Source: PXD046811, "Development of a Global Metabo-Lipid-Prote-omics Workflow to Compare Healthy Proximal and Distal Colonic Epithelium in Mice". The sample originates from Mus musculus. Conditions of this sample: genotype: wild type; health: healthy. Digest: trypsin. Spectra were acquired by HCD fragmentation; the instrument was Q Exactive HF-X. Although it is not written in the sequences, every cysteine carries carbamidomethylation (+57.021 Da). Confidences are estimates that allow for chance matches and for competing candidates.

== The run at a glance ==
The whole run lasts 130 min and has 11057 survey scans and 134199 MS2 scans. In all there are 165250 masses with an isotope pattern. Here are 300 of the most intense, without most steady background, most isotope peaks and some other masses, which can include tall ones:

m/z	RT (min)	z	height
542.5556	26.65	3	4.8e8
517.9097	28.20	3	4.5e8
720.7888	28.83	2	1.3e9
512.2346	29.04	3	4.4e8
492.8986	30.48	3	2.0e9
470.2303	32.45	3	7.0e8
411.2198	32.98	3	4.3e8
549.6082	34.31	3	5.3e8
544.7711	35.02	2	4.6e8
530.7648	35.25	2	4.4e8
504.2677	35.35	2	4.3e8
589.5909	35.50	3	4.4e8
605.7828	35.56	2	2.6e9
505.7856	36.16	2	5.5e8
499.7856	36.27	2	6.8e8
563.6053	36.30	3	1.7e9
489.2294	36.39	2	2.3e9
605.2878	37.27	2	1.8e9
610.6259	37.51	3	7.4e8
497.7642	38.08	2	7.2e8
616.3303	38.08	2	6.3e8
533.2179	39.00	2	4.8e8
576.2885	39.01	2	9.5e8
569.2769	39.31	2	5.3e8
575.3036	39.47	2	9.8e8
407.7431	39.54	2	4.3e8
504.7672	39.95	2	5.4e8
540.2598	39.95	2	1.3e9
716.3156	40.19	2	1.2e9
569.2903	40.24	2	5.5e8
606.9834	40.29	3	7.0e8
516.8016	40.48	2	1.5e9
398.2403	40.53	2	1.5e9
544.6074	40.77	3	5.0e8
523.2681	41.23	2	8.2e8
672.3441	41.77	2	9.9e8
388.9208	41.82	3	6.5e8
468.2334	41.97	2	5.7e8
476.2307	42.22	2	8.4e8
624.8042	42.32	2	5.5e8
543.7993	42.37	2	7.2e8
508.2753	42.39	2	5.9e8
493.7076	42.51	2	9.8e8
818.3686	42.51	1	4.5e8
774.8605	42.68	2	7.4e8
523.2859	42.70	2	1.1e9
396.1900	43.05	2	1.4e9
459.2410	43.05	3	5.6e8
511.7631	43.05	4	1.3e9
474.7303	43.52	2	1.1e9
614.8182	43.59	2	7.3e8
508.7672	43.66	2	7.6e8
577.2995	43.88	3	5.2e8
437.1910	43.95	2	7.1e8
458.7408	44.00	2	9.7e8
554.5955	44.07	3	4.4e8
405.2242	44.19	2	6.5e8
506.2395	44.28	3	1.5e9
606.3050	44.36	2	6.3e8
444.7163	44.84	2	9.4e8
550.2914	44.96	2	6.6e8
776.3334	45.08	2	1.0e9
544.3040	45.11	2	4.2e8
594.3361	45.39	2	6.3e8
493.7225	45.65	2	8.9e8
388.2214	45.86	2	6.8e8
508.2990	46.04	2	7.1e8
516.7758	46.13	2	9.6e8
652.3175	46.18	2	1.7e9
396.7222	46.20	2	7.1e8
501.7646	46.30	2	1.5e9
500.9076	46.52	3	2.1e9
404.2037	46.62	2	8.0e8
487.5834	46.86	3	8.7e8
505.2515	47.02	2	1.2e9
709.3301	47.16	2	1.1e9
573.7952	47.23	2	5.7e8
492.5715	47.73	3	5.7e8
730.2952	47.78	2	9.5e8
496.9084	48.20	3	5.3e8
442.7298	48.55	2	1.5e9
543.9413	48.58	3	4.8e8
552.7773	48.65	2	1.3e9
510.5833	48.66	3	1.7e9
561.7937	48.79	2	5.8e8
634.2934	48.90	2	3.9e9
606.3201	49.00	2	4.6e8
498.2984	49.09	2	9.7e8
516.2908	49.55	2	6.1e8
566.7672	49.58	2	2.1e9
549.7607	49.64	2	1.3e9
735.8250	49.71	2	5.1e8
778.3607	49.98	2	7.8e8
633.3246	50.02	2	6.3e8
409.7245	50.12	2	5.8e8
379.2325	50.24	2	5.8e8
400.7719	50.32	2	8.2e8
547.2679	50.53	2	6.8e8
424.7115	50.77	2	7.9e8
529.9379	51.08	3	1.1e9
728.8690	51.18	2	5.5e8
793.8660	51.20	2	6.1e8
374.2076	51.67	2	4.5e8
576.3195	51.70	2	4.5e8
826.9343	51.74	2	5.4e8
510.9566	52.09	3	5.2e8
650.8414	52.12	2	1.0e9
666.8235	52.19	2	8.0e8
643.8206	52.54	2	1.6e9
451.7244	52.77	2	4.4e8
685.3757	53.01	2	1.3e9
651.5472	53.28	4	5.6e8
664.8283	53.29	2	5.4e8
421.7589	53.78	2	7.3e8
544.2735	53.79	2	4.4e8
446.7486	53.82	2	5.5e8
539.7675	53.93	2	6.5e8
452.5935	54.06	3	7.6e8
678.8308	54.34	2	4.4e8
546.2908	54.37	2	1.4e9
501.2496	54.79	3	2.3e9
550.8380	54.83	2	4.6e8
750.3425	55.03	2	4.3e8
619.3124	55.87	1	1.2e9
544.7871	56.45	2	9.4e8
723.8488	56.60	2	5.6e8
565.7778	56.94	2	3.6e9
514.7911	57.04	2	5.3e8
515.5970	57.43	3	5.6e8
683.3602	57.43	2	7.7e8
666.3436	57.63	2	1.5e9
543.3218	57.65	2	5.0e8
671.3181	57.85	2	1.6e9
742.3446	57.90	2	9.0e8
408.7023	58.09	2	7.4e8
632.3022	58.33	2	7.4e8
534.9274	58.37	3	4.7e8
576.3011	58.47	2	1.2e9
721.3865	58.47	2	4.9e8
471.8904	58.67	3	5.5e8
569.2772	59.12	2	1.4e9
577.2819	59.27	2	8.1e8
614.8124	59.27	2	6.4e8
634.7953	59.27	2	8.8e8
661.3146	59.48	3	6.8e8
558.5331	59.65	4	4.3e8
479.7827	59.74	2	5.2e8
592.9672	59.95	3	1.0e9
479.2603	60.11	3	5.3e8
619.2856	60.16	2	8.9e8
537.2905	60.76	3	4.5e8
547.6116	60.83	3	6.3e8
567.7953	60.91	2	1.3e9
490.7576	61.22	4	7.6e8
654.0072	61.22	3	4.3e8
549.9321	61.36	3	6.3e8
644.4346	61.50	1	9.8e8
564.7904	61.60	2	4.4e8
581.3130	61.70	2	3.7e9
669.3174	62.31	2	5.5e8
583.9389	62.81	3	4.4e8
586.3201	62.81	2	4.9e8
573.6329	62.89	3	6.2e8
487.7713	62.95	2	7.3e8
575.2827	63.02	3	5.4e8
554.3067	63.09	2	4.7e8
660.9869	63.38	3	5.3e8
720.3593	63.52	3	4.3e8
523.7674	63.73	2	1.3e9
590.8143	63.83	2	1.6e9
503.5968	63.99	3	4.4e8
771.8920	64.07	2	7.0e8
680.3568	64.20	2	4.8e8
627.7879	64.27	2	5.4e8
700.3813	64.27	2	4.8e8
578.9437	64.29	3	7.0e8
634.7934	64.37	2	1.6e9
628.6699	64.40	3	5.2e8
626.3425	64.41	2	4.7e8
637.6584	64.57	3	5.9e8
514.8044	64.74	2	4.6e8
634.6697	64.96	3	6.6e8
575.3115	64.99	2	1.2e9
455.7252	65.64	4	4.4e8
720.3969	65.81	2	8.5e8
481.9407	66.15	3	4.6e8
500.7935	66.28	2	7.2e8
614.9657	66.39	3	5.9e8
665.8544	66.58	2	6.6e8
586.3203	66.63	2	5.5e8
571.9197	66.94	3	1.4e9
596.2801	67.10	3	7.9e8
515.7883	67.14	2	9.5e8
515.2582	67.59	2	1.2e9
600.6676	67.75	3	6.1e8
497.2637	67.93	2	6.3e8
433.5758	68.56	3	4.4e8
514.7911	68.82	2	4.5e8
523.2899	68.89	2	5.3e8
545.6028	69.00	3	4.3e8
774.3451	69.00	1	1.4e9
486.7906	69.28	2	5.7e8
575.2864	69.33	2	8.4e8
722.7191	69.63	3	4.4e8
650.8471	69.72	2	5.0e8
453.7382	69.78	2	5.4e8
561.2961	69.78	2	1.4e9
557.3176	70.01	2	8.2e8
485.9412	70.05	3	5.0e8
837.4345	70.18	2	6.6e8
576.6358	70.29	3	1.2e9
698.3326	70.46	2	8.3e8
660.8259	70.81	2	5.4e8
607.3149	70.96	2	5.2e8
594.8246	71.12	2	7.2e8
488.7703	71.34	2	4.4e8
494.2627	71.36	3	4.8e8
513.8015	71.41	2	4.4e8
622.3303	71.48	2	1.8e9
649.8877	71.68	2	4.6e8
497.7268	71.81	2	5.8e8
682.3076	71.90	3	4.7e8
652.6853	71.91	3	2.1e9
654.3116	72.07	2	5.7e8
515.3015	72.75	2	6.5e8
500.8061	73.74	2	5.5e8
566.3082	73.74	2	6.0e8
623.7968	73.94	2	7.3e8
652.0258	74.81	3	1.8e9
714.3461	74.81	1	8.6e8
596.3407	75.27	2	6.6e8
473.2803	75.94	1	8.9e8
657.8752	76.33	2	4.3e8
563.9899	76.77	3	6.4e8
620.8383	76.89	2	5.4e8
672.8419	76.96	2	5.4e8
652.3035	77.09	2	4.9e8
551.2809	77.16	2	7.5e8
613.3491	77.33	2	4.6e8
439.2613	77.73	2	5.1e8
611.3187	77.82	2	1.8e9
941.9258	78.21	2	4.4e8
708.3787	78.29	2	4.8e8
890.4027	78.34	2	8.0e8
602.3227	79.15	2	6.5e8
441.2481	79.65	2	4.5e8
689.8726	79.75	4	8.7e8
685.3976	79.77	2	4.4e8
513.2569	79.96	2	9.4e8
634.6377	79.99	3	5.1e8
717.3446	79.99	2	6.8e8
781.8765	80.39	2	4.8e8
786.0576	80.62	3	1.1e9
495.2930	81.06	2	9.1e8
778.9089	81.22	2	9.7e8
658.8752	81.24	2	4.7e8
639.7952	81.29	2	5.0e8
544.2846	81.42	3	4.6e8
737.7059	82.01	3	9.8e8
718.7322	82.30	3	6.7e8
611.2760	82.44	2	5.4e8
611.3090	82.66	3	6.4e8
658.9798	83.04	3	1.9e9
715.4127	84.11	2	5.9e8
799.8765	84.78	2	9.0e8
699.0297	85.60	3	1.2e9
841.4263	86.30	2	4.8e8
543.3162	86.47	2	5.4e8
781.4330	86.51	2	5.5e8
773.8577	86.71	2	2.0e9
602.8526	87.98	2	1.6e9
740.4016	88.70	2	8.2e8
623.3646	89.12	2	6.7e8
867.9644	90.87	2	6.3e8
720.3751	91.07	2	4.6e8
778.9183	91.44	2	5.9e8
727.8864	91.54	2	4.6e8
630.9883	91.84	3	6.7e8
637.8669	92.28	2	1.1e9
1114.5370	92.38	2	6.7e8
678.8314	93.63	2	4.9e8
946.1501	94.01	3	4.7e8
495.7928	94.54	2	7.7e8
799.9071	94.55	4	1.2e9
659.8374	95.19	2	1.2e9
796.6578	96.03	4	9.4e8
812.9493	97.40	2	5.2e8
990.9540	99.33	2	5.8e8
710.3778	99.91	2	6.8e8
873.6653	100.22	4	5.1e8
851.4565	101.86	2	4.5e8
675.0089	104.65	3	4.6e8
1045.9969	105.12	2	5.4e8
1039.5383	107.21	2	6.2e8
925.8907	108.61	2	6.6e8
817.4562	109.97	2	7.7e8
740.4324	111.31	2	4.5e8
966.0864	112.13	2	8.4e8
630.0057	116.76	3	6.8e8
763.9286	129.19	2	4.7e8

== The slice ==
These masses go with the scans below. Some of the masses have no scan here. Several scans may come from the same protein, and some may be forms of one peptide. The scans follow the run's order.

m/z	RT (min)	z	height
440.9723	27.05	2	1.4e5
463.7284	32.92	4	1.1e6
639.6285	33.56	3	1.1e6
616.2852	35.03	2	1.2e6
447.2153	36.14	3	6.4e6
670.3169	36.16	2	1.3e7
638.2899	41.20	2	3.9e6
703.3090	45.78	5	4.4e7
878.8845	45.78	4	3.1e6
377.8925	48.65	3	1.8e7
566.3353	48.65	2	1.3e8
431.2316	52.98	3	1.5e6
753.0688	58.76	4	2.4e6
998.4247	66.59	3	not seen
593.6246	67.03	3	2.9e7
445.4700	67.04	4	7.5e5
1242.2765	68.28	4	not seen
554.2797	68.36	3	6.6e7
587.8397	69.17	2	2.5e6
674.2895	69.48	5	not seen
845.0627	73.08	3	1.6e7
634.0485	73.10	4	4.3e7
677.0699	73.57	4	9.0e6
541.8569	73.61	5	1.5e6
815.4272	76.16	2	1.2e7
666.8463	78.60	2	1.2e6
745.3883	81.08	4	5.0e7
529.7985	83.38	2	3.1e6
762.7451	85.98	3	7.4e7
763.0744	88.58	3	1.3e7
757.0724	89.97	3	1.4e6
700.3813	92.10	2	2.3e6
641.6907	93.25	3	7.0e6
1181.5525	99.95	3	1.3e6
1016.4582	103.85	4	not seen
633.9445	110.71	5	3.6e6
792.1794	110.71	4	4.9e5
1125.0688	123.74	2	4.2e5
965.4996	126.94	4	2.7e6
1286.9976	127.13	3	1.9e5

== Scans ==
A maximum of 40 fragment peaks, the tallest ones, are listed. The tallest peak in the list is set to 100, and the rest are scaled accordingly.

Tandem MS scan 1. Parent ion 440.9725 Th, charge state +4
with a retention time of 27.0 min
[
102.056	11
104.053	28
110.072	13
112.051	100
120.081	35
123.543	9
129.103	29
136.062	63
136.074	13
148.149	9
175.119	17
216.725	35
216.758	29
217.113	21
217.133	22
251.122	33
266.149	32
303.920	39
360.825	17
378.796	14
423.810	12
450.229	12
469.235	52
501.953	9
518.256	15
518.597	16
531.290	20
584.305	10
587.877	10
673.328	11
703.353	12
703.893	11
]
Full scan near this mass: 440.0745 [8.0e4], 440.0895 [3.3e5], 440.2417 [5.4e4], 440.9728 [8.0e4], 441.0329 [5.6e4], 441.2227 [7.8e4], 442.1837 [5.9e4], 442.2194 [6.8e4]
Explained peaks:
immonium E 102.06
b2^2+ 129.10
y1 175.12
y5^2+ 266.15
y5 531.29
y6-H2O 584.31
Matches:
1. KKLEEEEEGSAPATSR | 60%
2. anything else | 40%
From: Targeting protein for Xklp2 (Tpx2, A2APB8), if the peptide is right

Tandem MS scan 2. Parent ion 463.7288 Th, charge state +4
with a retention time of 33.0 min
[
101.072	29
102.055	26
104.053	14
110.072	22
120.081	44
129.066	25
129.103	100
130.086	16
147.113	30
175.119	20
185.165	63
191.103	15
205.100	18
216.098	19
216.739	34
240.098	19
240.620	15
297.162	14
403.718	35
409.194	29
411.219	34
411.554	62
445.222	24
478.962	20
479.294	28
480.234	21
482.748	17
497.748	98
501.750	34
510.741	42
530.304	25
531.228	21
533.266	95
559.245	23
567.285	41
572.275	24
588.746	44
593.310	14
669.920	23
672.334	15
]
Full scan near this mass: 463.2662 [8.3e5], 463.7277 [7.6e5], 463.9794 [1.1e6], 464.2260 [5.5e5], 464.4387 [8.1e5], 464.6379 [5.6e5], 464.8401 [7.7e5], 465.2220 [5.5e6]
Explained peaks:
immonium Q 101.07
immonium E 102.06
immonium H 110.07
y1-H2O 129.10
y1-NH3 130.09
y1 147.11
b9-H2O^2+ 510.74
y8^2+ 531.23
y9^2+ 588.75
Matches:
1. [Gln->pyro-Glu]-QVPRLVDSCCQHLEK | 60%
2. anything else | 40%
From: Rho GTPase-activating protein 6 (Arhgap6, O54834), if the peptide is right

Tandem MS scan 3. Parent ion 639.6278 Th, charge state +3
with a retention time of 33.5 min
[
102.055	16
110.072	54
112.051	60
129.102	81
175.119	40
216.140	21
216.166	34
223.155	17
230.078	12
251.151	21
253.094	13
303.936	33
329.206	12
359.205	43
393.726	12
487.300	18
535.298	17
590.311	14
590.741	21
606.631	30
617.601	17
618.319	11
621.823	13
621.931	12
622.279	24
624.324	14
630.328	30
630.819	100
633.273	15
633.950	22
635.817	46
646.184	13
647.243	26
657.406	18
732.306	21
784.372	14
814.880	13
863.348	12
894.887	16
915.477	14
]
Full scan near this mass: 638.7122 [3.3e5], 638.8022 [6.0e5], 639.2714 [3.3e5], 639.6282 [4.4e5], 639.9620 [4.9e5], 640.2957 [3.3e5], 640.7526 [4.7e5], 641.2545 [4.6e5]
Explained peaks:
immonium E 102.06
y1 175.12
y6^2+ 329.21
y3 359.21
y7^2+ 393.73
y4 487.30
precursor-NH3^3+ 633.95
y11^2+ 635.82
b5 647.24
y6 657.41
y14^2+ 814.88
y15^2+ 894.89
y8 915.48
Matches:
1. KCNEDPEEEEGLKPSR | 99%
From: Sodium channel protein type 7 subunit alpha (Scn7a, B1AYL1)

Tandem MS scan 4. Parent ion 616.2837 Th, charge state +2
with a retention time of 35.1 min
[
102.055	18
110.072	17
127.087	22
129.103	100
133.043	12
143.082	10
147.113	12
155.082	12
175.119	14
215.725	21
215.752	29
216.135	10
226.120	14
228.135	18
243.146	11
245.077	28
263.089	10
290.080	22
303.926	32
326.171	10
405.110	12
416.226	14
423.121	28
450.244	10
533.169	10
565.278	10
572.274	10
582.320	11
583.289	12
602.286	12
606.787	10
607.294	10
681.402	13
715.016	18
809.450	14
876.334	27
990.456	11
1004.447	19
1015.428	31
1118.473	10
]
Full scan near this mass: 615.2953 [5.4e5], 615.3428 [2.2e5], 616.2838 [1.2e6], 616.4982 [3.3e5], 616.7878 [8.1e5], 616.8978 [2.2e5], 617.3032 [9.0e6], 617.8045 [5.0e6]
Explained peaks:
immonium E 102.06
immonium C(cam) 133.04
b2 228.14
y2-H2O 245.08
y2 263.09
PEV internal 326.17
y3-H2O 405.11
y3 423.12
y4-H2O 533.17
b5 582.32
b6 681.40
b7 809.45
y7 876.33
y8 1004.45
y9 1118.47
Matches:
1. INKPEVQCED | 99%
From: Mucin-2 (Muc2, Q80Z19)

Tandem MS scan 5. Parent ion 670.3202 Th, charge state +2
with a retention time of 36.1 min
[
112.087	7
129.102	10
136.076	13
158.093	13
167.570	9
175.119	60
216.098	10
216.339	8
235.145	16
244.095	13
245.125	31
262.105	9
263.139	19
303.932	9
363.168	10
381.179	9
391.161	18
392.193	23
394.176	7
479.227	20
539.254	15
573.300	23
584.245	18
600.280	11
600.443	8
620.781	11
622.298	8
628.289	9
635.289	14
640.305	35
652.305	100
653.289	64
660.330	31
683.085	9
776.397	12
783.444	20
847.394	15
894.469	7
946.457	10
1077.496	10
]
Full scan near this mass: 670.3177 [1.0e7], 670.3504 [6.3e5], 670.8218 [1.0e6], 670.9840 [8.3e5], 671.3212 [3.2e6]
Explained peaks:
immonium R-NH3 112.09
immonium Y 136.08
y1-NH3 158.09
y1 175.12
a2 235.15
b2-H2O 245.13
b2 263.14
b3 394.18
y9^2+ 539.25
y10^2+ 620.78
y7 847.39
y8 946.46
y9 1077.50
Matches:
1. VYMVDKDQADR | 99%
From: Ephrin-B2 (Efnb2, P52800)

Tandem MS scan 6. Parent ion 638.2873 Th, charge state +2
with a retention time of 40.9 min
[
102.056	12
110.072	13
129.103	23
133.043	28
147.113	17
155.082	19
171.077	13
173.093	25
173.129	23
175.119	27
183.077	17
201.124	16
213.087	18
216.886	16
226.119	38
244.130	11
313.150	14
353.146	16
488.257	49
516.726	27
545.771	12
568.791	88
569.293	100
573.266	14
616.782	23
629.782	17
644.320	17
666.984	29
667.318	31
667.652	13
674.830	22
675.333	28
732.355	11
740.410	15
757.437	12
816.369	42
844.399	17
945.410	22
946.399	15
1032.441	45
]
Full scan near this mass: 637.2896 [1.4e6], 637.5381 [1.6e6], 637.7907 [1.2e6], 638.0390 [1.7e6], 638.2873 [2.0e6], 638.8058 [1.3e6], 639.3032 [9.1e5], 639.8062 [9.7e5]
Explained peaks:
immonium E 102.06
immonium H 110.07
y1-H2O 129.10
immonium C(cam) 133.04
y1 147.11
b2-H2O 226.12
b2 244.13
b3-H2O 313.15
y9^2+ 516.73
y10^2+ 573.27
y5 644.32
y7 816.37
y8 945.41
y9 1032.44
Matches:
1. [Carbamyl]-SLSEGDSHCLK | 90%
From: Mucin-2 (Muc2, Q80Z19)

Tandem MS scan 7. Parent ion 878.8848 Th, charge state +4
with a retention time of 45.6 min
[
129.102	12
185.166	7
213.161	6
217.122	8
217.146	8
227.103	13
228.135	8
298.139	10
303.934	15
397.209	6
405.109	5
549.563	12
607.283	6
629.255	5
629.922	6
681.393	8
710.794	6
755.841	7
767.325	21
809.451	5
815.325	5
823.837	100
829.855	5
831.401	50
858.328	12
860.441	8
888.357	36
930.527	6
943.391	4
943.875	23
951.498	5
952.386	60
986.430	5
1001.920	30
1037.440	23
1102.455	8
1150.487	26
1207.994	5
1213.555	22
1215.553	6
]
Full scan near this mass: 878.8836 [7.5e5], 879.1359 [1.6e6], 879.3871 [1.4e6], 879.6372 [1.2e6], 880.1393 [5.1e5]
Against scan 4, this peptide measures about 2280.96 Da heavier. The peaks in common include that scan's b2, b6 and b7.
Explained peaks:
PE internal 227.10
b2 228.14
PEA internal 298.14
PEAV internal 397.21
CED internal 405.11
y13^3+ 549.56
b10^2+ 607.28
b6 681.39
y11^2+ 710.79
b13^2+ 755.84
y19^3+ 767.33
b7 809.45
y13-NH3^2+ 815.33
y13^2+ 823.84
y14^2+ 888.36
y15-H2O^2+ 943.39
y15-NH3^2+ 943.88
y15^2+ 952.39
y16^2+ 1001.92
y17^2+ 1037.44
y19^2+ 1150.49
y20^2+ 1207.99
b10 1213.56
Matches:
1. INKPEVQCEDPEAVQEPESCSEHRAECER | 90%
From: Mucin-2 (Muc2, Q80Z19)

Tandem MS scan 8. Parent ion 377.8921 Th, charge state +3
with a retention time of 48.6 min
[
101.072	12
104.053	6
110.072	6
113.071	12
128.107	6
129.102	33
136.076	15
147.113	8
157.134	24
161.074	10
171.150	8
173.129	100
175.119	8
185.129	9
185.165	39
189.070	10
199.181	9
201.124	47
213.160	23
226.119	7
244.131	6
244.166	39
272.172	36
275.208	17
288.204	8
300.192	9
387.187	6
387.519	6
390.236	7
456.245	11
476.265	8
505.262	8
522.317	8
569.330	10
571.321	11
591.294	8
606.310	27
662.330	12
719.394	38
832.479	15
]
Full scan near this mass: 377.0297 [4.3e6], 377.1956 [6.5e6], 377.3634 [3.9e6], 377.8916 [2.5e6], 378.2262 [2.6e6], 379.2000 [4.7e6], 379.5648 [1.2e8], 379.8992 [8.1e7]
Explained peaks:
y1-H2O 129.10
y1 147.11
a2 173.13
VL-CO internal 185.17
b2 201.12
VL internal 213.16
y4-H2O^2+ 244.13
y2 275.21
b3 300.19
y3 390.24
y4 505.26
y5 606.31
y6 719.39
y7 832.48
Matches:
1. TVVLLTDDKK | 99%
From: Mucin-2 (Muc2, Q80Z19)

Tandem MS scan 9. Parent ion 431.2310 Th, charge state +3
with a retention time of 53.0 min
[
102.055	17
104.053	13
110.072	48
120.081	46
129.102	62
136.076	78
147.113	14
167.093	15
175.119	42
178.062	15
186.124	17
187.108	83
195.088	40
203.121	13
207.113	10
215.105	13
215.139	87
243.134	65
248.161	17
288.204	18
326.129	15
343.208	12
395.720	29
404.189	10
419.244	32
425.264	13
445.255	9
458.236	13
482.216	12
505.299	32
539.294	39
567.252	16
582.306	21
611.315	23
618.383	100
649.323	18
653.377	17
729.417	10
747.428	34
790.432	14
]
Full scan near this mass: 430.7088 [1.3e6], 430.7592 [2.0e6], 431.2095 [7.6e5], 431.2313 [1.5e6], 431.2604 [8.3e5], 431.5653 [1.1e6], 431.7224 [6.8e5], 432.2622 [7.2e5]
Explained peaks:
immonium H 110.07
y1 175.12
a2 187.11
b2 215.11
y2 288.20
y6^2+ 395.72
y3 425.26
y7^2+ 445.26
y9^2+ 539.29
y5 653.38
y6 790.43
Matches:
1. DVTSVHLDHLR | 99%
From: [Pyruvate dehydrogenase [acetyl-transferring]]-phosphatase 2, mitochondrial (Pdp2, Q504M2)

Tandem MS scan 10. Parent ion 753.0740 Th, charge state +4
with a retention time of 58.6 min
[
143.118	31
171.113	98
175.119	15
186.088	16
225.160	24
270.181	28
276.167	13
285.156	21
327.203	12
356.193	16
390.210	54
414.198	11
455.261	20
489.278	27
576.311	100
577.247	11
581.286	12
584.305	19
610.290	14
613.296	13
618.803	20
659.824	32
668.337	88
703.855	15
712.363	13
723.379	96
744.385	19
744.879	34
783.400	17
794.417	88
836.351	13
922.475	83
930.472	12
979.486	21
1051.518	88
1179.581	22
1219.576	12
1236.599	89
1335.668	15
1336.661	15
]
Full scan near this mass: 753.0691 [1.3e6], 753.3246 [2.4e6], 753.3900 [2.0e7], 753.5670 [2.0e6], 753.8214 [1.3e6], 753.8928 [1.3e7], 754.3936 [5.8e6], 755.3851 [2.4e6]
Explained peaks:
y1 175.12
y5 577.25
y7 836.35
Matches:
1. LHGHLYM[Oxidation]PGQEFTNDCEQCVCNAGR | 60%
2. anything else | 40%
From: Mucin-2 (Muc2, Q80Z19), if the peptide is right
Looks chimeric with: VAVGQEQAFSVNTR, 2+, precursor 753.39. Ions: b2 171.11, b3 270.18, y2 276.17, b4 327.20, y3 390.21, b5 455.26, y4 489.28, y5 576.31, b6 584.31, b7 712.36, y6 723.38, b8 783.40, y7 794.42, y8 922.48, b9 930.47, y9 1051.52, y10 1179.58, y11 1236.60, y12 1335.67

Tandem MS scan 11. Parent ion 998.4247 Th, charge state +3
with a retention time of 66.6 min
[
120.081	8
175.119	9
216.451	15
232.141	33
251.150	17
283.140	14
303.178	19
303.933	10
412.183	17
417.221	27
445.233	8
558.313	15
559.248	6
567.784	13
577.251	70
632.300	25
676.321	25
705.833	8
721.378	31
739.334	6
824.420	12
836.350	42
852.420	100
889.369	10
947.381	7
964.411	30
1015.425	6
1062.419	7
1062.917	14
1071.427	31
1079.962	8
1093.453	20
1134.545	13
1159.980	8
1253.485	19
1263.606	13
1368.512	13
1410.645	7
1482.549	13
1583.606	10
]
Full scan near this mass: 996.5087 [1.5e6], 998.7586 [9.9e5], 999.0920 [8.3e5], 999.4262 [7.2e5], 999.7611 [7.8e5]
Explained peaks:
immonium F 120.08
y1 175.12
y2 232.14
b2 251.15
PGQ internal 283.14
y3 303.18
PGQE internal 412.18
y4 417.22
b4 445.23
b5 558.31
PGQEF internal 559.25
b10^2+ 567.78
y5 577.25
b11^2+ 632.30
y6 676.32
b12^2+ 705.83
b6 721.38
a7 824.42
y7 836.35
b7 852.42
y8-NH3 947.38
y8 964.41
b17^2+ 1015.43
y18-H2O^2+ 1062.42
y18-NH3^2+ 1062.92
y18^2+ 1071.43
y9 1093.45
b10 1134.55
y10 1253.49
b11 1263.61
y11 1368.51
y12 1482.55
y13 1583.61
Matches:
1. LHGHLYMPGQEFTNDCEQCVCNAGR | 99%
From: Mucin-2 (Muc2, Q80Z19)

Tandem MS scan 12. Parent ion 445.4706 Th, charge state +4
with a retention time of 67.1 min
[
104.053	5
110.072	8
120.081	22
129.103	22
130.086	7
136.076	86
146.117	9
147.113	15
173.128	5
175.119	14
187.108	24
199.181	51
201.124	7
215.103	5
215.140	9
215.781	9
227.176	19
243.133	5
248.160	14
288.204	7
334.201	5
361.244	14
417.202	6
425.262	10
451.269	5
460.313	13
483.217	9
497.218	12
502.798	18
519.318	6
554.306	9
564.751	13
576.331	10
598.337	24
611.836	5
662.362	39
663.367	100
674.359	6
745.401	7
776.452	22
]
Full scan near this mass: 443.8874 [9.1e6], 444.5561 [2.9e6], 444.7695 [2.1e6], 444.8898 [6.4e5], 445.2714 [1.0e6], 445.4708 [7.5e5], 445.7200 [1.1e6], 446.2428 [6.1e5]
Explained peaks:
immonium H 110.07
immonium F 120.08
y1-H2O 129.10
y1-NH3 130.09
immonium Y 136.08
y1 147.11
y2 248.16
y3 361.24
b7^2+ 417.20
y4 460.31
b8^2+ 497.22
Matches:
1. KFTFHGDCYYVLTK | 90%
From: Mucin-2 (Muc2, Q80Z19)

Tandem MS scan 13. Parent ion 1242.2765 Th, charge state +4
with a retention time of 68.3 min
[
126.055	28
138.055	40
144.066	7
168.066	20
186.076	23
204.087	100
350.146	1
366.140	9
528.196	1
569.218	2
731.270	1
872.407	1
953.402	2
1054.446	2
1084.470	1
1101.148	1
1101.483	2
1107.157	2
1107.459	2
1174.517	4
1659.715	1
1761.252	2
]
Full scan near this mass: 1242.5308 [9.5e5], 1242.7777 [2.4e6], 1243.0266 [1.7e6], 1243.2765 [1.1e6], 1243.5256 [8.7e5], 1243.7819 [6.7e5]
Explained peaks: none made
Matches: unidentified

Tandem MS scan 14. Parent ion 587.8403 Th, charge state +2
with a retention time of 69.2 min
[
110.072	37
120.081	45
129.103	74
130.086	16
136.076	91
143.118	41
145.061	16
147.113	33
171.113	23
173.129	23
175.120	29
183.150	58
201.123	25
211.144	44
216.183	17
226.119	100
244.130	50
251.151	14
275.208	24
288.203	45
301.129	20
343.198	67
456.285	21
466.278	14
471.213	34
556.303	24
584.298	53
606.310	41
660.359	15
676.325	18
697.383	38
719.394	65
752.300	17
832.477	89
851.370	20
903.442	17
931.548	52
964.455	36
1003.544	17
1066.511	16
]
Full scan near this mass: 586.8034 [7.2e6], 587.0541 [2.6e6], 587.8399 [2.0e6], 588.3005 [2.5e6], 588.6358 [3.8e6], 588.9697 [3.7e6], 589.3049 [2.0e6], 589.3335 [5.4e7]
Compared with scan 8, this peptide measures about 43.01 Da heavier. Recurring here: that scan's y1, y2, y5, y6 and y7. Moved by the same mass: scan 8's b2 to 244.13, b3 to 343.20.
Explained peaks:
y1-H2O 129.10
y1-NH3 130.09
b1 145.06
y1 147.11
b2-H2O 226.12
b2 244.13
y2 275.21
b3 343.20
b4 456.29
y8^2+ 466.28
y5 606.31
y6 719.39
y7 832.48
y8 931.55
Matches:
1. [Carbamyl]-TVVLLTDDKK | 90%
From: Mucin-2 (Muc2, Q80Z19)

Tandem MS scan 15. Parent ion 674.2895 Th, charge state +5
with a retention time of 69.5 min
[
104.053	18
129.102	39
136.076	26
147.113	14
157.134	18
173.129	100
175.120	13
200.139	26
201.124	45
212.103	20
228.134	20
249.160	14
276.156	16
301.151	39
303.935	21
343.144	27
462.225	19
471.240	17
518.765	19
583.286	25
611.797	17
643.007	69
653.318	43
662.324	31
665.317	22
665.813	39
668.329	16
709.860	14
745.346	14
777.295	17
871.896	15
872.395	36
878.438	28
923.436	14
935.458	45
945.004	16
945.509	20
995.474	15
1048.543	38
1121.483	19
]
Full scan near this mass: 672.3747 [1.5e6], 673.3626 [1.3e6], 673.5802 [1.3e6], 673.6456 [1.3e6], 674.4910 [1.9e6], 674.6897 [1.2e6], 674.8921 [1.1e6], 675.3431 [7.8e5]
Explained peaks:
immonium M 104.05
y1-H2O 129.10
y1 147.11
a2 173.13
b2 201.12
y2 276.16
b14^2+ 745.35
y13^2+ 777.30
Matches:
1. SLSEGDSHCLKGFAPVEGCGCPDHTFMDEK | 60%
2. anything else | 40%
From: Mucin-2 (Muc2, Q80Z19), if the peptide is right
Looks chimeric with: NSVLGPLYSQDR, 2+, precursor 674.85. Ions: y1 175.12, b3 301.15, y7 878.44, y8 935.46, y9 1048.54

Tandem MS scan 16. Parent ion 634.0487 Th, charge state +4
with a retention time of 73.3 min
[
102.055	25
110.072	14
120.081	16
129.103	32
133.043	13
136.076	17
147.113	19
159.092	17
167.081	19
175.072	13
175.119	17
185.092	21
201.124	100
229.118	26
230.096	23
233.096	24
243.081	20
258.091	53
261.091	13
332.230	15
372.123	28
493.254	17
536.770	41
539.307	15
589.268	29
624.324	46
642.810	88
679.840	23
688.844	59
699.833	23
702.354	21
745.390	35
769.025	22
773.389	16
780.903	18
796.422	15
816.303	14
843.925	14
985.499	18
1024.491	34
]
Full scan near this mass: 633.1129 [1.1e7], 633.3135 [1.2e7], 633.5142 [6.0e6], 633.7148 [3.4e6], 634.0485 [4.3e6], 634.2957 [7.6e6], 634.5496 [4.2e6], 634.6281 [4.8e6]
Explained peaks:
immonium E 102.06
immonium H 110.07
immonium F 120.08
y1-H2O 129.10
immonium C(cam) 133.04
y1 147.11
a2 201.12
b2 229.12
PC-CO internal 230.10
PC internal 258.09
y3 332.23
y12^2+ 624.32
y13-H2O^2+ 679.84
y13^2+ 688.84
y14^2+ 745.39
y21^3+ 769.03
y15^2+ 780.90
y7 796.42
y19^2+ 1024.49
Matches:
1. DLPCPETCALEGGSHITTFDGKK | 90%
From: Mucin-2 (Muc2, Q80Z19)

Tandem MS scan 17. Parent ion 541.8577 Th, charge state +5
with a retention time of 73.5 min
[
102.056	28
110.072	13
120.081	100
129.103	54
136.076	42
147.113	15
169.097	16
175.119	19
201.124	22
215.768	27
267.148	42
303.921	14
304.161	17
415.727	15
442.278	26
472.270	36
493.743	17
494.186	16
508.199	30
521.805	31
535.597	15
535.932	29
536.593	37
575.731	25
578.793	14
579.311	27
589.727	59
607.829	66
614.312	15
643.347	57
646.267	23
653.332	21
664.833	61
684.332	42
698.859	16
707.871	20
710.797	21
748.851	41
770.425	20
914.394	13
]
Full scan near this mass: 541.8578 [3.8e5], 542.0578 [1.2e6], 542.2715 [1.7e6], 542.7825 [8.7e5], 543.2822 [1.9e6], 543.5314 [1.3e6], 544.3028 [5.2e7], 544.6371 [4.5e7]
Explained peaks:
immonium E 102.06
immonium H 110.07
immonium Y 136.08
y1 175.12
y2 304.16
y6^2+ 415.73
y7^2+ 472.27
b8^2+ 508.20
y8^2+ 521.81
y9^2+ 579.31
b9^2+ 589.73
y10^2+ 607.83
y11^2+ 643.35
b10^2+ 646.27
y12-H2O^2+ 698.86
y12^2+ 707.87
b11^2+ 710.80
Matches:
1. CSCYHHGLYLEAGDVILRQEER | 99%
From: Mucin-2 (Muc2, Q80Z19)

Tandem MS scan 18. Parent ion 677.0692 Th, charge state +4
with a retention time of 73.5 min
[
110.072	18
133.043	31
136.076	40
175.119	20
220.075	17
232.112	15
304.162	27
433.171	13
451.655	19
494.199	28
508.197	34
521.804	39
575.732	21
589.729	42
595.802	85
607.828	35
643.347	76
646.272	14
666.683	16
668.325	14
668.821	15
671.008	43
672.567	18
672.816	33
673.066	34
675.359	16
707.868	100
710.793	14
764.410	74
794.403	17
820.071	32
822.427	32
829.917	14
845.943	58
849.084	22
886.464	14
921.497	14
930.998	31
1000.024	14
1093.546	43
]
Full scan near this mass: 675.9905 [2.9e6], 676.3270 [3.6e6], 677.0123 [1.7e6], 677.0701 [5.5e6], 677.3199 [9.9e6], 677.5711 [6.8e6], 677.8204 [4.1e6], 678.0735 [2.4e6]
Same neutral mass as scan 17, in a different charge state and at about the same time. Recurring here: that scan's b10^2+, b11^2+, y1, y2, y8^2+, y10^2+, y11^2+ and y12^2+.
Explained peaks:
immonium H 110.07
a1 133.04
immonium Y 136.08
y1 175.12
a2 220.08
y2 304.16
b7^2+ 451.66
b8^2+ 508.20
y8^2+ 521.80
b9^2+ 589.73
y10^2+ 607.83
y11^2+ 643.35
b10^2+ 646.27
y17^3+ 666.68
precursor-H2O^4+ 672.57
precursor-NH3^4+ 672.82
precursor-NH3^4+ M+1 673.07
y12^2+ 707.87
b11^2+ 710.79
y13^2+ 764.41
y20^3+ 820.07
y14^2+ 845.94
y21^3+ 849.08
y16^2+ 931.00
Matches:
1. CSCYHHGLYLEAGDVILRQEER | 99%
From: Mucin-2 (Muc2, Q80Z19)

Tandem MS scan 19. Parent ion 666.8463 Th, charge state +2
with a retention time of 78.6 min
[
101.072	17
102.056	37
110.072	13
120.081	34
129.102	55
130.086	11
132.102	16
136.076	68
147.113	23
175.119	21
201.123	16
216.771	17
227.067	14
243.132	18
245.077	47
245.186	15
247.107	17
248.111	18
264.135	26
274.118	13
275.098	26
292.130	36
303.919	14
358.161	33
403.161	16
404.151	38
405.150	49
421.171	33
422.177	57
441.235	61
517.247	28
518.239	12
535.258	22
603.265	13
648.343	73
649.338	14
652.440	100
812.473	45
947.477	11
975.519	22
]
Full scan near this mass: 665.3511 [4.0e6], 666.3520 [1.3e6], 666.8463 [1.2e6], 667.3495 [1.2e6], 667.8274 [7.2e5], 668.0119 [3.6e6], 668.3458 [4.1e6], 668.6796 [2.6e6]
Explained peaks:
a1 102.06
y1-H2O 129.10
y1-NH3 130.09
immonium Y 136.08
y1 147.11
b2-H2O 227.07
b2 245.08
b3 358.16
y6 652.44
y7 812.47
Matches:
1. EDLYCPPIVVK | 99%
From: Dysferlin (Dysf, Q9ESD7)

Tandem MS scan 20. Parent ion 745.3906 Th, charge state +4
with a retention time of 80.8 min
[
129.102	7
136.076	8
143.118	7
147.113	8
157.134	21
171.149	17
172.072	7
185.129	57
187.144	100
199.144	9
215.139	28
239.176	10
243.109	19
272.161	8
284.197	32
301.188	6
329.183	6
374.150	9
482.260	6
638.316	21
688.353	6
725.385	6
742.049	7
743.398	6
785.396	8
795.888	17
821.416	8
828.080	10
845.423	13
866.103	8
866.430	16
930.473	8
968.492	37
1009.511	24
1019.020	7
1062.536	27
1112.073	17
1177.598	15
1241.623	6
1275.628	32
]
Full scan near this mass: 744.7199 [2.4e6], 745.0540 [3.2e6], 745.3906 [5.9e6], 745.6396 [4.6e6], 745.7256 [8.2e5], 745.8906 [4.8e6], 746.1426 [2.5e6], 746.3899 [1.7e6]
Explained peaks:
y1-H2O 129.10
immonium Y 136.08
y1 147.11
a2 157.13
VV-CO internal 171.15
NG internal 172.07
b2 185.13
VV internal 199.14
NGA internal 243.11
b3 284.20
NGAM internal 374.15
y4 482.26
y21^3+ 785.40
y7-H2O 821.42
y23^3+ 828.08
y24^3+ 866.10
y24^3+ M+1 866.43
y17^2+ 968.49
y18^2+ 1019.02
y19^2+ 1062.54
y20^2+ 1112.07
y21^2+ 1177.60
y23^2+ 1241.62
Matches:
1. LAVVNGAMVSTPHYSSGLLIEKNDAYTK | 90%
From: Mucin-2 (Muc2, Q80Z19)

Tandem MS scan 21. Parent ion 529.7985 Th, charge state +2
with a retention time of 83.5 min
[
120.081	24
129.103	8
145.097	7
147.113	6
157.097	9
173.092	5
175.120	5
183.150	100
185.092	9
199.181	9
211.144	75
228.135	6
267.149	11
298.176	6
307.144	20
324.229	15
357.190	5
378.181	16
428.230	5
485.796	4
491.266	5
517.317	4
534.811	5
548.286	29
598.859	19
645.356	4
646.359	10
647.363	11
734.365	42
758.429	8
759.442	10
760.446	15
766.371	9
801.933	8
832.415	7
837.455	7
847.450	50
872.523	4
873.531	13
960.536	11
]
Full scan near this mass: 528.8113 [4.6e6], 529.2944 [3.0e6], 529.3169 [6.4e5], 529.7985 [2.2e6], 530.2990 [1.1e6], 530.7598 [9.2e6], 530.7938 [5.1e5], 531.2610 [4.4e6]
Explained peaks:
y1-H2O 129.10
y1 147.11
a2 183.15
b2 211.14
y2 307.14
b3 324.23
IWG internal 357.19
y3 378.18
WGLA internal 428.23
y4 491.27
y5 548.29
y6 734.37
y7 847.45
y8 960.54
Matches:
1. PIIWGLACK selected as M+1 | 90%

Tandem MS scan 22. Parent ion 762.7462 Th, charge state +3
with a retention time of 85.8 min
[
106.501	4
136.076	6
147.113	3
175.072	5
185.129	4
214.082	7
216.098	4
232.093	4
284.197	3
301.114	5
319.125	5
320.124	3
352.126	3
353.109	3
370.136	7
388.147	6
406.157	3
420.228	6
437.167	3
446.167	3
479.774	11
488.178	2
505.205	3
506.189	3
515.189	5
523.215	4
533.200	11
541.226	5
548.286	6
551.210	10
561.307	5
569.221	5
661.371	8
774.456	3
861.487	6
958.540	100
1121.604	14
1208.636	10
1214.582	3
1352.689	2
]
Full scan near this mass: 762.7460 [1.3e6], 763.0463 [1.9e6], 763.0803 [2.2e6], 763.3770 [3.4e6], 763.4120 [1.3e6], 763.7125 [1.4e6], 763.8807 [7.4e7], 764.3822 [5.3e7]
Against scan 20, the neutral mass is about 692.32 Da lighter. Shared peaks include that scan's b2, b3 and y1.
Explained peaks:
immonium Y 136.08
y1 147.11
b2 185.13
b3 284.20
Matches:
1. LAVVNGAMVSTPHYSSGLLIEK | 60%
2. anything else | 40%
From: Mucin-2 (Muc2, Q80Z19), if the peptide is right

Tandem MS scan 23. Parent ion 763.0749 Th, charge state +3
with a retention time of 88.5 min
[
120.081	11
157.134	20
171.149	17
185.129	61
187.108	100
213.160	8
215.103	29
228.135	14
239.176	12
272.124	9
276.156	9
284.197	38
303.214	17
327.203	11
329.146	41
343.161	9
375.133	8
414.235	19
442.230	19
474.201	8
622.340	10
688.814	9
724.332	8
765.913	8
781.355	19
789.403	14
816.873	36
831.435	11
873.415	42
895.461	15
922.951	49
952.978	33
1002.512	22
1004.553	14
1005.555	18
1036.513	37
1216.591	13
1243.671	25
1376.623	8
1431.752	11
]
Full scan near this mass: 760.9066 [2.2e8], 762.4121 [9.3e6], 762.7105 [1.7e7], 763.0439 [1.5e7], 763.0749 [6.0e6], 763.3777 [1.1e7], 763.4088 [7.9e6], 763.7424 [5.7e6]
Explained peaks:
a2 157.13
b2 185.13
VN[Deamidated]G internal 272.12
y2 276.16
b3 284.20
VN[Deamidated]GA internal 343.16
N[Deamidated]GAM internal 375.13
y11^2+ 622.34
y14^2+ 765.91
y15^2+ 831.44
y17^2+ 895.46
y18^2+ 952.98
y19^2+ 1002.51
y11 1243.67
y13 1431.75
Matches:
1. LAVVN[Deamidated]GAMVSTPHYSSGLLIEK | 90%
From: Mucin-2 (Muc2, Q80Z19)

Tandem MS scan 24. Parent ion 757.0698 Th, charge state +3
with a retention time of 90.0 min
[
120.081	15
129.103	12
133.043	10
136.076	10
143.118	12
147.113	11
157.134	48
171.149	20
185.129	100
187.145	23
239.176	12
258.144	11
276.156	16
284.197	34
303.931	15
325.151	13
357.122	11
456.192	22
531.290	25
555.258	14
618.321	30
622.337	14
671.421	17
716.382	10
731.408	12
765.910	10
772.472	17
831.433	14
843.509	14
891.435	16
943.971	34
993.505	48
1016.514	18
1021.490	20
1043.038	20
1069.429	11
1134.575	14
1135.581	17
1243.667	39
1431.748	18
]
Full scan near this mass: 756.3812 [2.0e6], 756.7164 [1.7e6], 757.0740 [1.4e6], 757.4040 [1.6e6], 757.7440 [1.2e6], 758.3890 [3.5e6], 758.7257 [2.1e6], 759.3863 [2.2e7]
Explained peaks:
y1-H2O 129.10
immonium Y 136.08
y1 147.11
a2 157.13
b2 185.13
y2-H2O 258.14
y2 276.16
b3 284.20
VN[Ammonia-loss]GA internal 325.15
N[Ammonia-loss]GAM internal 357.12
y11^2+ 622.34
y13^2+ 716.38
y14^2+ 765.91
y15^2+ 831.43
y18^2+ 943.97
y19^2+ 993.51
y20^2+ 1043.04
y11 1243.67
y13 1431.75
Matches:
1. LAVVN[Ammonia-loss]GAMVSTPHYSSGLLIEK | 40%
2. anything else | 60%
From: Mucin-2 (Muc2, Q80Z19), if the peptide is right

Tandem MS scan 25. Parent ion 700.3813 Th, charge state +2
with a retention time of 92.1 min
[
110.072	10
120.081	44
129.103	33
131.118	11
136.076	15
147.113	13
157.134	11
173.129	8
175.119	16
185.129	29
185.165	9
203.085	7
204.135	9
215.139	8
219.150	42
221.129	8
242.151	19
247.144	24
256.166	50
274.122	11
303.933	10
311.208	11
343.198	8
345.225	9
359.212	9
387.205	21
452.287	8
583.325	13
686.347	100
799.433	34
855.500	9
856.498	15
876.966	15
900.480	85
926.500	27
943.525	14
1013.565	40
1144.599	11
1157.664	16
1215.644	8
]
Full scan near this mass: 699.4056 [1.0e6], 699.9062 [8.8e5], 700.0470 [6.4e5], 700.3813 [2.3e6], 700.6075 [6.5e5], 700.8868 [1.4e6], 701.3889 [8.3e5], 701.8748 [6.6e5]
Explained peaks:
a2 157.13
y1 175.12
b2 185.13
AM internal 203.09
LT internal 215.14
b3 256.17
AAM internal 274.12
y3 345.23
a4 359.21
b4 387.21
b6-H2O 583.33
y6 686.35
y7 799.43
y8 900.48
y9 1013.57
y10 1144.60
y11 1215.64
Matches:
1. LAAMLTLPEDVAR | 90%
From: [Pyruvate dehydrogenase [acetyl-transferring]]-phosphatase 2, mitochondrial (Pdp2, Q504M2)

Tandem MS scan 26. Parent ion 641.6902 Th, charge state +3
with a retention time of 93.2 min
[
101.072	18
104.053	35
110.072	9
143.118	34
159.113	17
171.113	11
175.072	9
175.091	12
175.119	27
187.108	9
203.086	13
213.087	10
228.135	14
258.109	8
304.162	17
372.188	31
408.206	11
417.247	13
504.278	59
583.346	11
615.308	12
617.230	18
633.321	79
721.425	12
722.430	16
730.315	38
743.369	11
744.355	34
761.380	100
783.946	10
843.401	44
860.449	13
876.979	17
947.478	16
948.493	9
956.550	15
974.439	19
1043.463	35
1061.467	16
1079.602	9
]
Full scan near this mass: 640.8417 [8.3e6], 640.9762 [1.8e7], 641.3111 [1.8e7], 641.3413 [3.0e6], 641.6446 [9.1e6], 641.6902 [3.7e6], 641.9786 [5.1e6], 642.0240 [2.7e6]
Explained peaks:
immonium Q 101.07
immonium H 110.07
a2 143.12
b2 171.11
b3 228.14
y15^2+ 783.95
y17^2+ 876.98
Matches:
1. GLGEAGGHSQIESILITIK | 60%
2. anything else | 40%
From: Mucin-2 (Muc2, Q80Z19), if the peptide is right

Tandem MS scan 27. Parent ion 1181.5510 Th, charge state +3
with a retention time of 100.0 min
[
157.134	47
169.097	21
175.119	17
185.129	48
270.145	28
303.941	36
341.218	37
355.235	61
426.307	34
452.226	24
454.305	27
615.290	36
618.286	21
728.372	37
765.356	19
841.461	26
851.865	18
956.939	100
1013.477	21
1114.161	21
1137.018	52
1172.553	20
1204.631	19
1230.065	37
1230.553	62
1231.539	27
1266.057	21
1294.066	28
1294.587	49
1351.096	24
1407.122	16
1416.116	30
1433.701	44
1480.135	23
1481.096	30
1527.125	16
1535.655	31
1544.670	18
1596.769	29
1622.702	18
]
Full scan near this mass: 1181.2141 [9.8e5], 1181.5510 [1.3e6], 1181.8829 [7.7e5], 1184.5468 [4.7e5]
Explained peaks:
a2 157.13
y1 175.12
b2 185.13
b4 355.24
a5 426.31
b5 454.31
y14^2+ 851.87
y16^2+ 956.94
y17^2+ 1013.48
y19^2+ 1137.02
y10-NH3 1172.55
y20^2+ 1230.07
y22^2+ 1294.07
y23^2+ 1351.10
y24-NH3^2+ 1407.12
y25^2+ 1480.14
y26-NH3^2+ 1535.66
Matches:
1. AILGVQEENGAWSCLPLTCDHNAWNEAELSR selected as M+2 | 45%
2. AILGVQEEN[Deamidated]GAWSCLPLTCDHNAWNEAELSR selected as M+1 | 35%
3. AILGVQ[Deamidated]EENGAWSCLPLTCDHNAWNEAELSR selected as M+1 | 10%
A deamidated peptide is hard to tell from a heavier isotope of the unmodified one.
From: [Pyruvate dehydrogenase [acetyl-transferring]]-phosphatase 2, mitochondrial (Pdp2, Q504M2)

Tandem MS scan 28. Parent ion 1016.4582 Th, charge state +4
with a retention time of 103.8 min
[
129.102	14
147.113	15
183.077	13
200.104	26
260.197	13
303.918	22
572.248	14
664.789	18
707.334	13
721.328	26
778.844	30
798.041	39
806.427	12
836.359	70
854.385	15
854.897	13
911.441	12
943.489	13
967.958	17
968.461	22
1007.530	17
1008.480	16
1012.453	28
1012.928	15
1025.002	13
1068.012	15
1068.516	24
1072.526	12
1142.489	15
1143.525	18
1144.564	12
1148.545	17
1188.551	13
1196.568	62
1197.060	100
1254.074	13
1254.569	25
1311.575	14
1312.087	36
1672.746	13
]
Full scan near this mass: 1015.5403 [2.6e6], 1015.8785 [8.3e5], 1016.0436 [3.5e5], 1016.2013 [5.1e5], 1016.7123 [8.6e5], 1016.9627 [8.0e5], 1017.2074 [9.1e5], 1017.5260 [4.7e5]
Explained peaks:
y1-H2O 129.10
y1 147.11
b2-NH3 183.08
b2 200.10
y2 260.20
PCSLN internal 572.25
b11^2+ 664.79
b12^2+ 721.33
b13^2+ 778.84
y20^3+ 798.04
y6 806.43
b14^2+ 836.36
y14^2+ 854.39
y7 943.49
y16^2+ 967.96
y16^2+ M+1 968.46
y18^2+ 1068.01
y18^2+ M+1 1068.52
y8 1072.53
b10 1142.49
y20^2+ 1196.57
y20^2+ M+1 1197.06
y21^2+ 1254.07
y21^2+ M+1 1254.57
y22^2+ 1311.58
y22^2+ M+1 1312.09
Matches:
1. AQSSCHDKLDWLDDPCSLNIESANYAEHWCSLLK | 90%
From: Mucin-2 (Muc2, Q80Z19)

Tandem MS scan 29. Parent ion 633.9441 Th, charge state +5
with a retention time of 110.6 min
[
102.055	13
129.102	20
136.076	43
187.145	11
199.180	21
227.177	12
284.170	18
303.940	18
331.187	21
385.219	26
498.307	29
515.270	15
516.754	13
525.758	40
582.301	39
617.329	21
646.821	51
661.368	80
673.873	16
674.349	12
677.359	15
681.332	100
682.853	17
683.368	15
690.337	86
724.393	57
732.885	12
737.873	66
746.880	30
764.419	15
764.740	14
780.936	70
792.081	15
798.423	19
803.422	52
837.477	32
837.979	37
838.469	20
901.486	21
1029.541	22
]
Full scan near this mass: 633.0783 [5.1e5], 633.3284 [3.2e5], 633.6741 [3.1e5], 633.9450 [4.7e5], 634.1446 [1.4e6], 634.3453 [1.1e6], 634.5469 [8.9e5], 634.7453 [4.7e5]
Explained peaks:
immonium E 102.06
y1-H2O 129.10
immonium Y 136.08
IL-CO internal 199.18
IL internal 227.18
y2 284.17
y5^2+ 331.19
y3 385.22
y4 498.31
b11-H2O^2+ 516.75
b11^2+ 525.76
b12^2+ 582.30
y10^2+ 617.33
b13^2+ 646.82
y5 661.37
y11^2+ 673.87
b8-NH3 681.33
b14^2+ 690.34
y12^2+ 724.39
b15-H2O^2+ 737.87
b15^2+ 746.88
y13^2+ 780.94
b16^2+ 803.42
y14^2+ 837.48
y14^2+ M+1 837.98
b18-H2O^2+ 901.49
Matches:
1. RGLGEAGGHSQIESILITIKDDTIYLTHK | 99%
From: Mucin-2 (Muc2, Q80Z19)

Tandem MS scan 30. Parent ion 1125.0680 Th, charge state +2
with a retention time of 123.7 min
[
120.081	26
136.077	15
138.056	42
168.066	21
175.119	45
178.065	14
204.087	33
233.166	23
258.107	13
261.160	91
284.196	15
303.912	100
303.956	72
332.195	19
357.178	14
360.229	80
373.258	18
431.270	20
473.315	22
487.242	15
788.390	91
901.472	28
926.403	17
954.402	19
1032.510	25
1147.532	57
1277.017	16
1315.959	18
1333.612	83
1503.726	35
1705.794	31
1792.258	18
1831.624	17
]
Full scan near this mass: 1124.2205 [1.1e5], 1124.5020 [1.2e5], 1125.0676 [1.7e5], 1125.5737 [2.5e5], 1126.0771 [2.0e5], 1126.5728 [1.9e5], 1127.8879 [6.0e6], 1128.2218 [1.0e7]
Explained peaks:
immonium F 120.08
y1 175.12
a2 233.17
b2 261.16
VLA internal 284.20
b3 360.23
y3 373.26
b4 473.32
y7 788.39
y8 901.47
y9 1032.51
y10 1147.53
y11 1333.61
y13 1503.73
y15 1705.79
Matches:
1. FLVLASDGLWDMLGNEDVVR | 99%
From: [Pyruvate dehydrogenase [acetyl-transferring]]-phosphatase 2, mitochondrial (Pdp2, Q504M2)

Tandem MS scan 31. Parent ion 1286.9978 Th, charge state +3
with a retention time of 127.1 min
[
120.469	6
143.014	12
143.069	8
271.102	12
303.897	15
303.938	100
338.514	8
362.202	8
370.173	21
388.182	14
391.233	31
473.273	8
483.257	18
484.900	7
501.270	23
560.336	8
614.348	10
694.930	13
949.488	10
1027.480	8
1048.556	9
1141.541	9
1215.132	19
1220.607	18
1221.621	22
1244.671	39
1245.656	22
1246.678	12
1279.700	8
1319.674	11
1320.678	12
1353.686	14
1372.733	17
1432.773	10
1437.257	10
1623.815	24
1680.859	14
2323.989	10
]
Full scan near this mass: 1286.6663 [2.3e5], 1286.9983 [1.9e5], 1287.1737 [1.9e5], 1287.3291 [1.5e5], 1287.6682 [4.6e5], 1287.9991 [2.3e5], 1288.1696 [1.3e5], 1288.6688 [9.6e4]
Explained peaks:
b4-H2O 271.10
y3 362.20
b5-H2O 370.17
b5 388.18
a6 473.27
b6-H2O 483.26
b6 501.27
y5 560.34
b7 614.35
y19^2+ 1048.56
y22^2+ 1215.13
y11 1244.67
y12 1372.73
Matches:
1. SGGSVLLNEMEVTLPHVAASFSIFQPSSYHIVVNTK | 90%
From: Mucin-2 (Muc2, Q80Z19)

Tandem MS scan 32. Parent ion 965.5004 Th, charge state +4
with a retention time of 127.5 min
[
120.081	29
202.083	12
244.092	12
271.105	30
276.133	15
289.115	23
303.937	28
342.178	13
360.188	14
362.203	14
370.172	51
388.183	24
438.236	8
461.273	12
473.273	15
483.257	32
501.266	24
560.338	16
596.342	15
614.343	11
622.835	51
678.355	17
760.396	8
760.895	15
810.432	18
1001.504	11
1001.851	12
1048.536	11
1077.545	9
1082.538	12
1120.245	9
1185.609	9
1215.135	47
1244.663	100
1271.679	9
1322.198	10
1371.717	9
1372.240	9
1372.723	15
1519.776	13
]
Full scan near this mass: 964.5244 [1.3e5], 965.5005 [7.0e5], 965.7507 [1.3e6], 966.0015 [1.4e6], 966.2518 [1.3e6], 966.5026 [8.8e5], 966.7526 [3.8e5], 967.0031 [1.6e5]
Same neutral mass as scan 31, at another charge and at about the same time. The peaks in common include scan 31's b6, b7, y3, y5, y11, y12, y19^2+ and y22^2+.
Explained peaks:
immonium F 120.08
b3 202.08
NE internal 244.09
b4-H2O 271.11
FQ internal 276.13
b4 289.12
a5 360.19
y3 362.20
b5-H2O 370.17
b5 388.18
y4 461.27
a6 473.27
b6-H2O 483.26
b6 501.27
y5 560.34
b7-H2O 596.34
b7 614.34
y11^2+ 622.84
y12-NH3^2+ 678.36
y13^2+ 760.40
y13^2+ M+1 760.90
y22^3+ 810.43
y27^3+ 1001.50
y19^2+ 1048.54
y29^3+ 1082.54
y30^3+ 1120.25
y22^2+ 1215.14
y11 1244.66
y23^2+ 1271.68
y24^2+ 1322.20
y25^2+ 1371.72
y12 1372.72
y13 1519.78
Matches:
1. SGGSVLLNEMEVTLPHVAASFSIFQPSSYHIVVNTK | 90%
From: Mucin-2 (Muc2, Q80Z19)

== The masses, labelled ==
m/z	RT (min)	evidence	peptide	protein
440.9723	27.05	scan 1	KKLEEEEEGSAPATSR (uncertain)	Tpx2, if the peptide is right
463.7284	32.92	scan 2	[Gln->pyro-Glu]-QVPRLVDSCCQHLEK (uncertain)	Arhgap6, if the peptide is right
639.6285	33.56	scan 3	KCNEDPEEEEGLKPSR	Scn7a
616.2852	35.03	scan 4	INKPEVQCED	Muc2
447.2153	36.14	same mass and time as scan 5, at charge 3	VYMVDKDQADR	Efnb2
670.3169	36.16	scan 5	VYMVDKDQADR	Efnb2
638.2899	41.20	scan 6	[Carbamyl]-SLSEGDSHCLK	Muc2
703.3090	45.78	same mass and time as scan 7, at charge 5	INKPEVQCEDPEAVQEPESCSEHRAECER	Muc2
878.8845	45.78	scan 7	INKPEVQCEDPEAVQEPESCSEHRAECER	Muc2
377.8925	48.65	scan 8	TVVLLTDDKK	Muc2
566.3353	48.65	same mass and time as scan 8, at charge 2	TVVLLTDDKK	Muc2
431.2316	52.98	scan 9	DVTSVHLDHLR	Pdp2
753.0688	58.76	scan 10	LHGHLYM[Oxidation]PGQEFTNDCEQCVCNAGR (uncertain)	Muc2, if the peptide is right
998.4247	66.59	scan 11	LHGHLYMPGQEFTNDCEQCVCNAGR	Muc2
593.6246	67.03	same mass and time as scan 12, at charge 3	KFTFHGDCYYVLTK	Muc2
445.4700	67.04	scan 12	KFTFHGDCYYVLTK	Muc2
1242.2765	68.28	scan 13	unlabelled	-
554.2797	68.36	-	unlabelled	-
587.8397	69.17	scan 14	[Carbamyl]-TVVLLTDDKK	Muc2
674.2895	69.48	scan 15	SLSEGDSHCLKGFAPVEGCGCPDHTFMDEK (uncertain)	Muc2, if the peptide is right
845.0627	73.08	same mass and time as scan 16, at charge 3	DLPCPETCALEGGSHITTFDGKK	Muc2
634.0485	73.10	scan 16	DLPCPETCALEGGSHITTFDGKK	Muc2
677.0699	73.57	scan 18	CSCYHHGLYLEAGDVILRQEER	Muc2
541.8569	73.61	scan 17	CSCYHHGLYLEAGDVILRQEER	Muc2
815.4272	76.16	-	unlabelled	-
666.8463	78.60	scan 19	EDLYCPPIVVK	Dysf
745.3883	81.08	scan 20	LAVVNGAMVSTPHYSSGLLIEKNDAYTK	Muc2
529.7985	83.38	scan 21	PIIWGLACK selected as M+1	-
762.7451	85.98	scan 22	LAVVNGAMVSTPHYSSGLLIEK (uncertain)	Muc2, if the peptide is right
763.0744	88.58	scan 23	LAVVN[Deamidated]GAMVSTPHYSSGLLIEK	Muc2
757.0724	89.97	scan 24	LAVVN[Ammonia-loss]GAMVSTPHYSSGLLIEK (only a guess)	Muc2, if the peptide is right
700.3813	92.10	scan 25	LAAMLTLPEDVAR	Pdp2
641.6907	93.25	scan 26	GLGEAGGHSQIESILITIK (uncertain)	Muc2, if the peptide is right
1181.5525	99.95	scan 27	AILGVQEENGAWSCLPLTCDHNAWNEAELSR selected as M+2 (uncertain)	Pdp2
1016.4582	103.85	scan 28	AQSSCHDKLDWLDDPCSLNIESANYAEHWCSLLK	Muc2
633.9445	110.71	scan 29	RGLGEAGGHSQIESILITIKDDTIYLTHK	Muc2
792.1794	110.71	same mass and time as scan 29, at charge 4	RGLGEAGGHSQIESILITIKDDTIYLTHK	Muc2
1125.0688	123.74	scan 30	FLVLASDGLWDMLGNEDVVR	Pdp2
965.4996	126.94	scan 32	SGGSVLLNEMEVTLPHVAASFSIFQPSSYHIVVNTK	Muc2
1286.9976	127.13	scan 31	SGGSVLLNEMEVTLPHVAASFSIFQPSSYHIVVNTK	Muc2

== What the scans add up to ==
- Scans 4, 6, 7, 8, 11, 12, 14, 16, 17, 18, 20, 23, 28, 29, 31 and 32: 13 peptides of Mucin-2 (Muc2, Q80Z19). These scans cover residues 77-133, 197-225, 353-377, 382-417, 444-453, 460-495, 557-590, 678-688 and 716-737 of its 4576 residues. Scans 10, 15, 22, 24 and 26 may belong here too.
- Scans 9, 25, 27 and 30: 4 peptides of [Pyruvate dehydrogenase [acetyl-transferring]]-phosphatase 2, mitochondrial (Pdp2, Q504M2). These scans cover residues 203-213, 292-322, 409-428 and 495-507 of its 532 residues.